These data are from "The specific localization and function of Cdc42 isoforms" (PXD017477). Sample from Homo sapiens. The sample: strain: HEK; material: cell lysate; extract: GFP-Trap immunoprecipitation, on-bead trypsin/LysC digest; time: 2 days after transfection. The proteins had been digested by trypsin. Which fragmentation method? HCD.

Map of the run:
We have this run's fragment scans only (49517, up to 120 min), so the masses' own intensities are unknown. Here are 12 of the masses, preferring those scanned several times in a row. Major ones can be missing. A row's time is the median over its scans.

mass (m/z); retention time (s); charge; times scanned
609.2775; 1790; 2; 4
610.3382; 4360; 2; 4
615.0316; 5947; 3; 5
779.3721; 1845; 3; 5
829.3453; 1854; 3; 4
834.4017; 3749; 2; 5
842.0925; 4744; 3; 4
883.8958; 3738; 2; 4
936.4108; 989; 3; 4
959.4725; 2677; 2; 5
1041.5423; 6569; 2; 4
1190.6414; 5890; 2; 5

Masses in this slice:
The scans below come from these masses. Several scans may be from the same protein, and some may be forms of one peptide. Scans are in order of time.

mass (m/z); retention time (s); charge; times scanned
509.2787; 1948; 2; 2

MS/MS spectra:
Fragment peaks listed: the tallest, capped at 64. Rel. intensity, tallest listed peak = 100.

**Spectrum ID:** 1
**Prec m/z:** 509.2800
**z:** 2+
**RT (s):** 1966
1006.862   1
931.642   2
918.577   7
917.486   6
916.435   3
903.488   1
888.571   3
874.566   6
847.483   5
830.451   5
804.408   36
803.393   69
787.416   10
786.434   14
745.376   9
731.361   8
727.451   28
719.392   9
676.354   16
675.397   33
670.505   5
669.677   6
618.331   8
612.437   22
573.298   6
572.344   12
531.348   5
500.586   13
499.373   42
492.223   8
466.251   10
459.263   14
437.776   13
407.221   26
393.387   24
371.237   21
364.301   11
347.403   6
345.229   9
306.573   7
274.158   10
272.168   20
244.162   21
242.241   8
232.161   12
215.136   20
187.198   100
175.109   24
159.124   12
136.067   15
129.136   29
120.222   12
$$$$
Peptide matches:
  TLQCLNAVR (prob. 90%)
From: Nucleoporin NUP188 (NUP188, Q5SRE5)
Interpreted peaks:
459.263,y4
572.344,y5
215.136,b2

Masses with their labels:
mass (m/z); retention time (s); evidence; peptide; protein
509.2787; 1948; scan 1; TLQCLNAVR; NUP188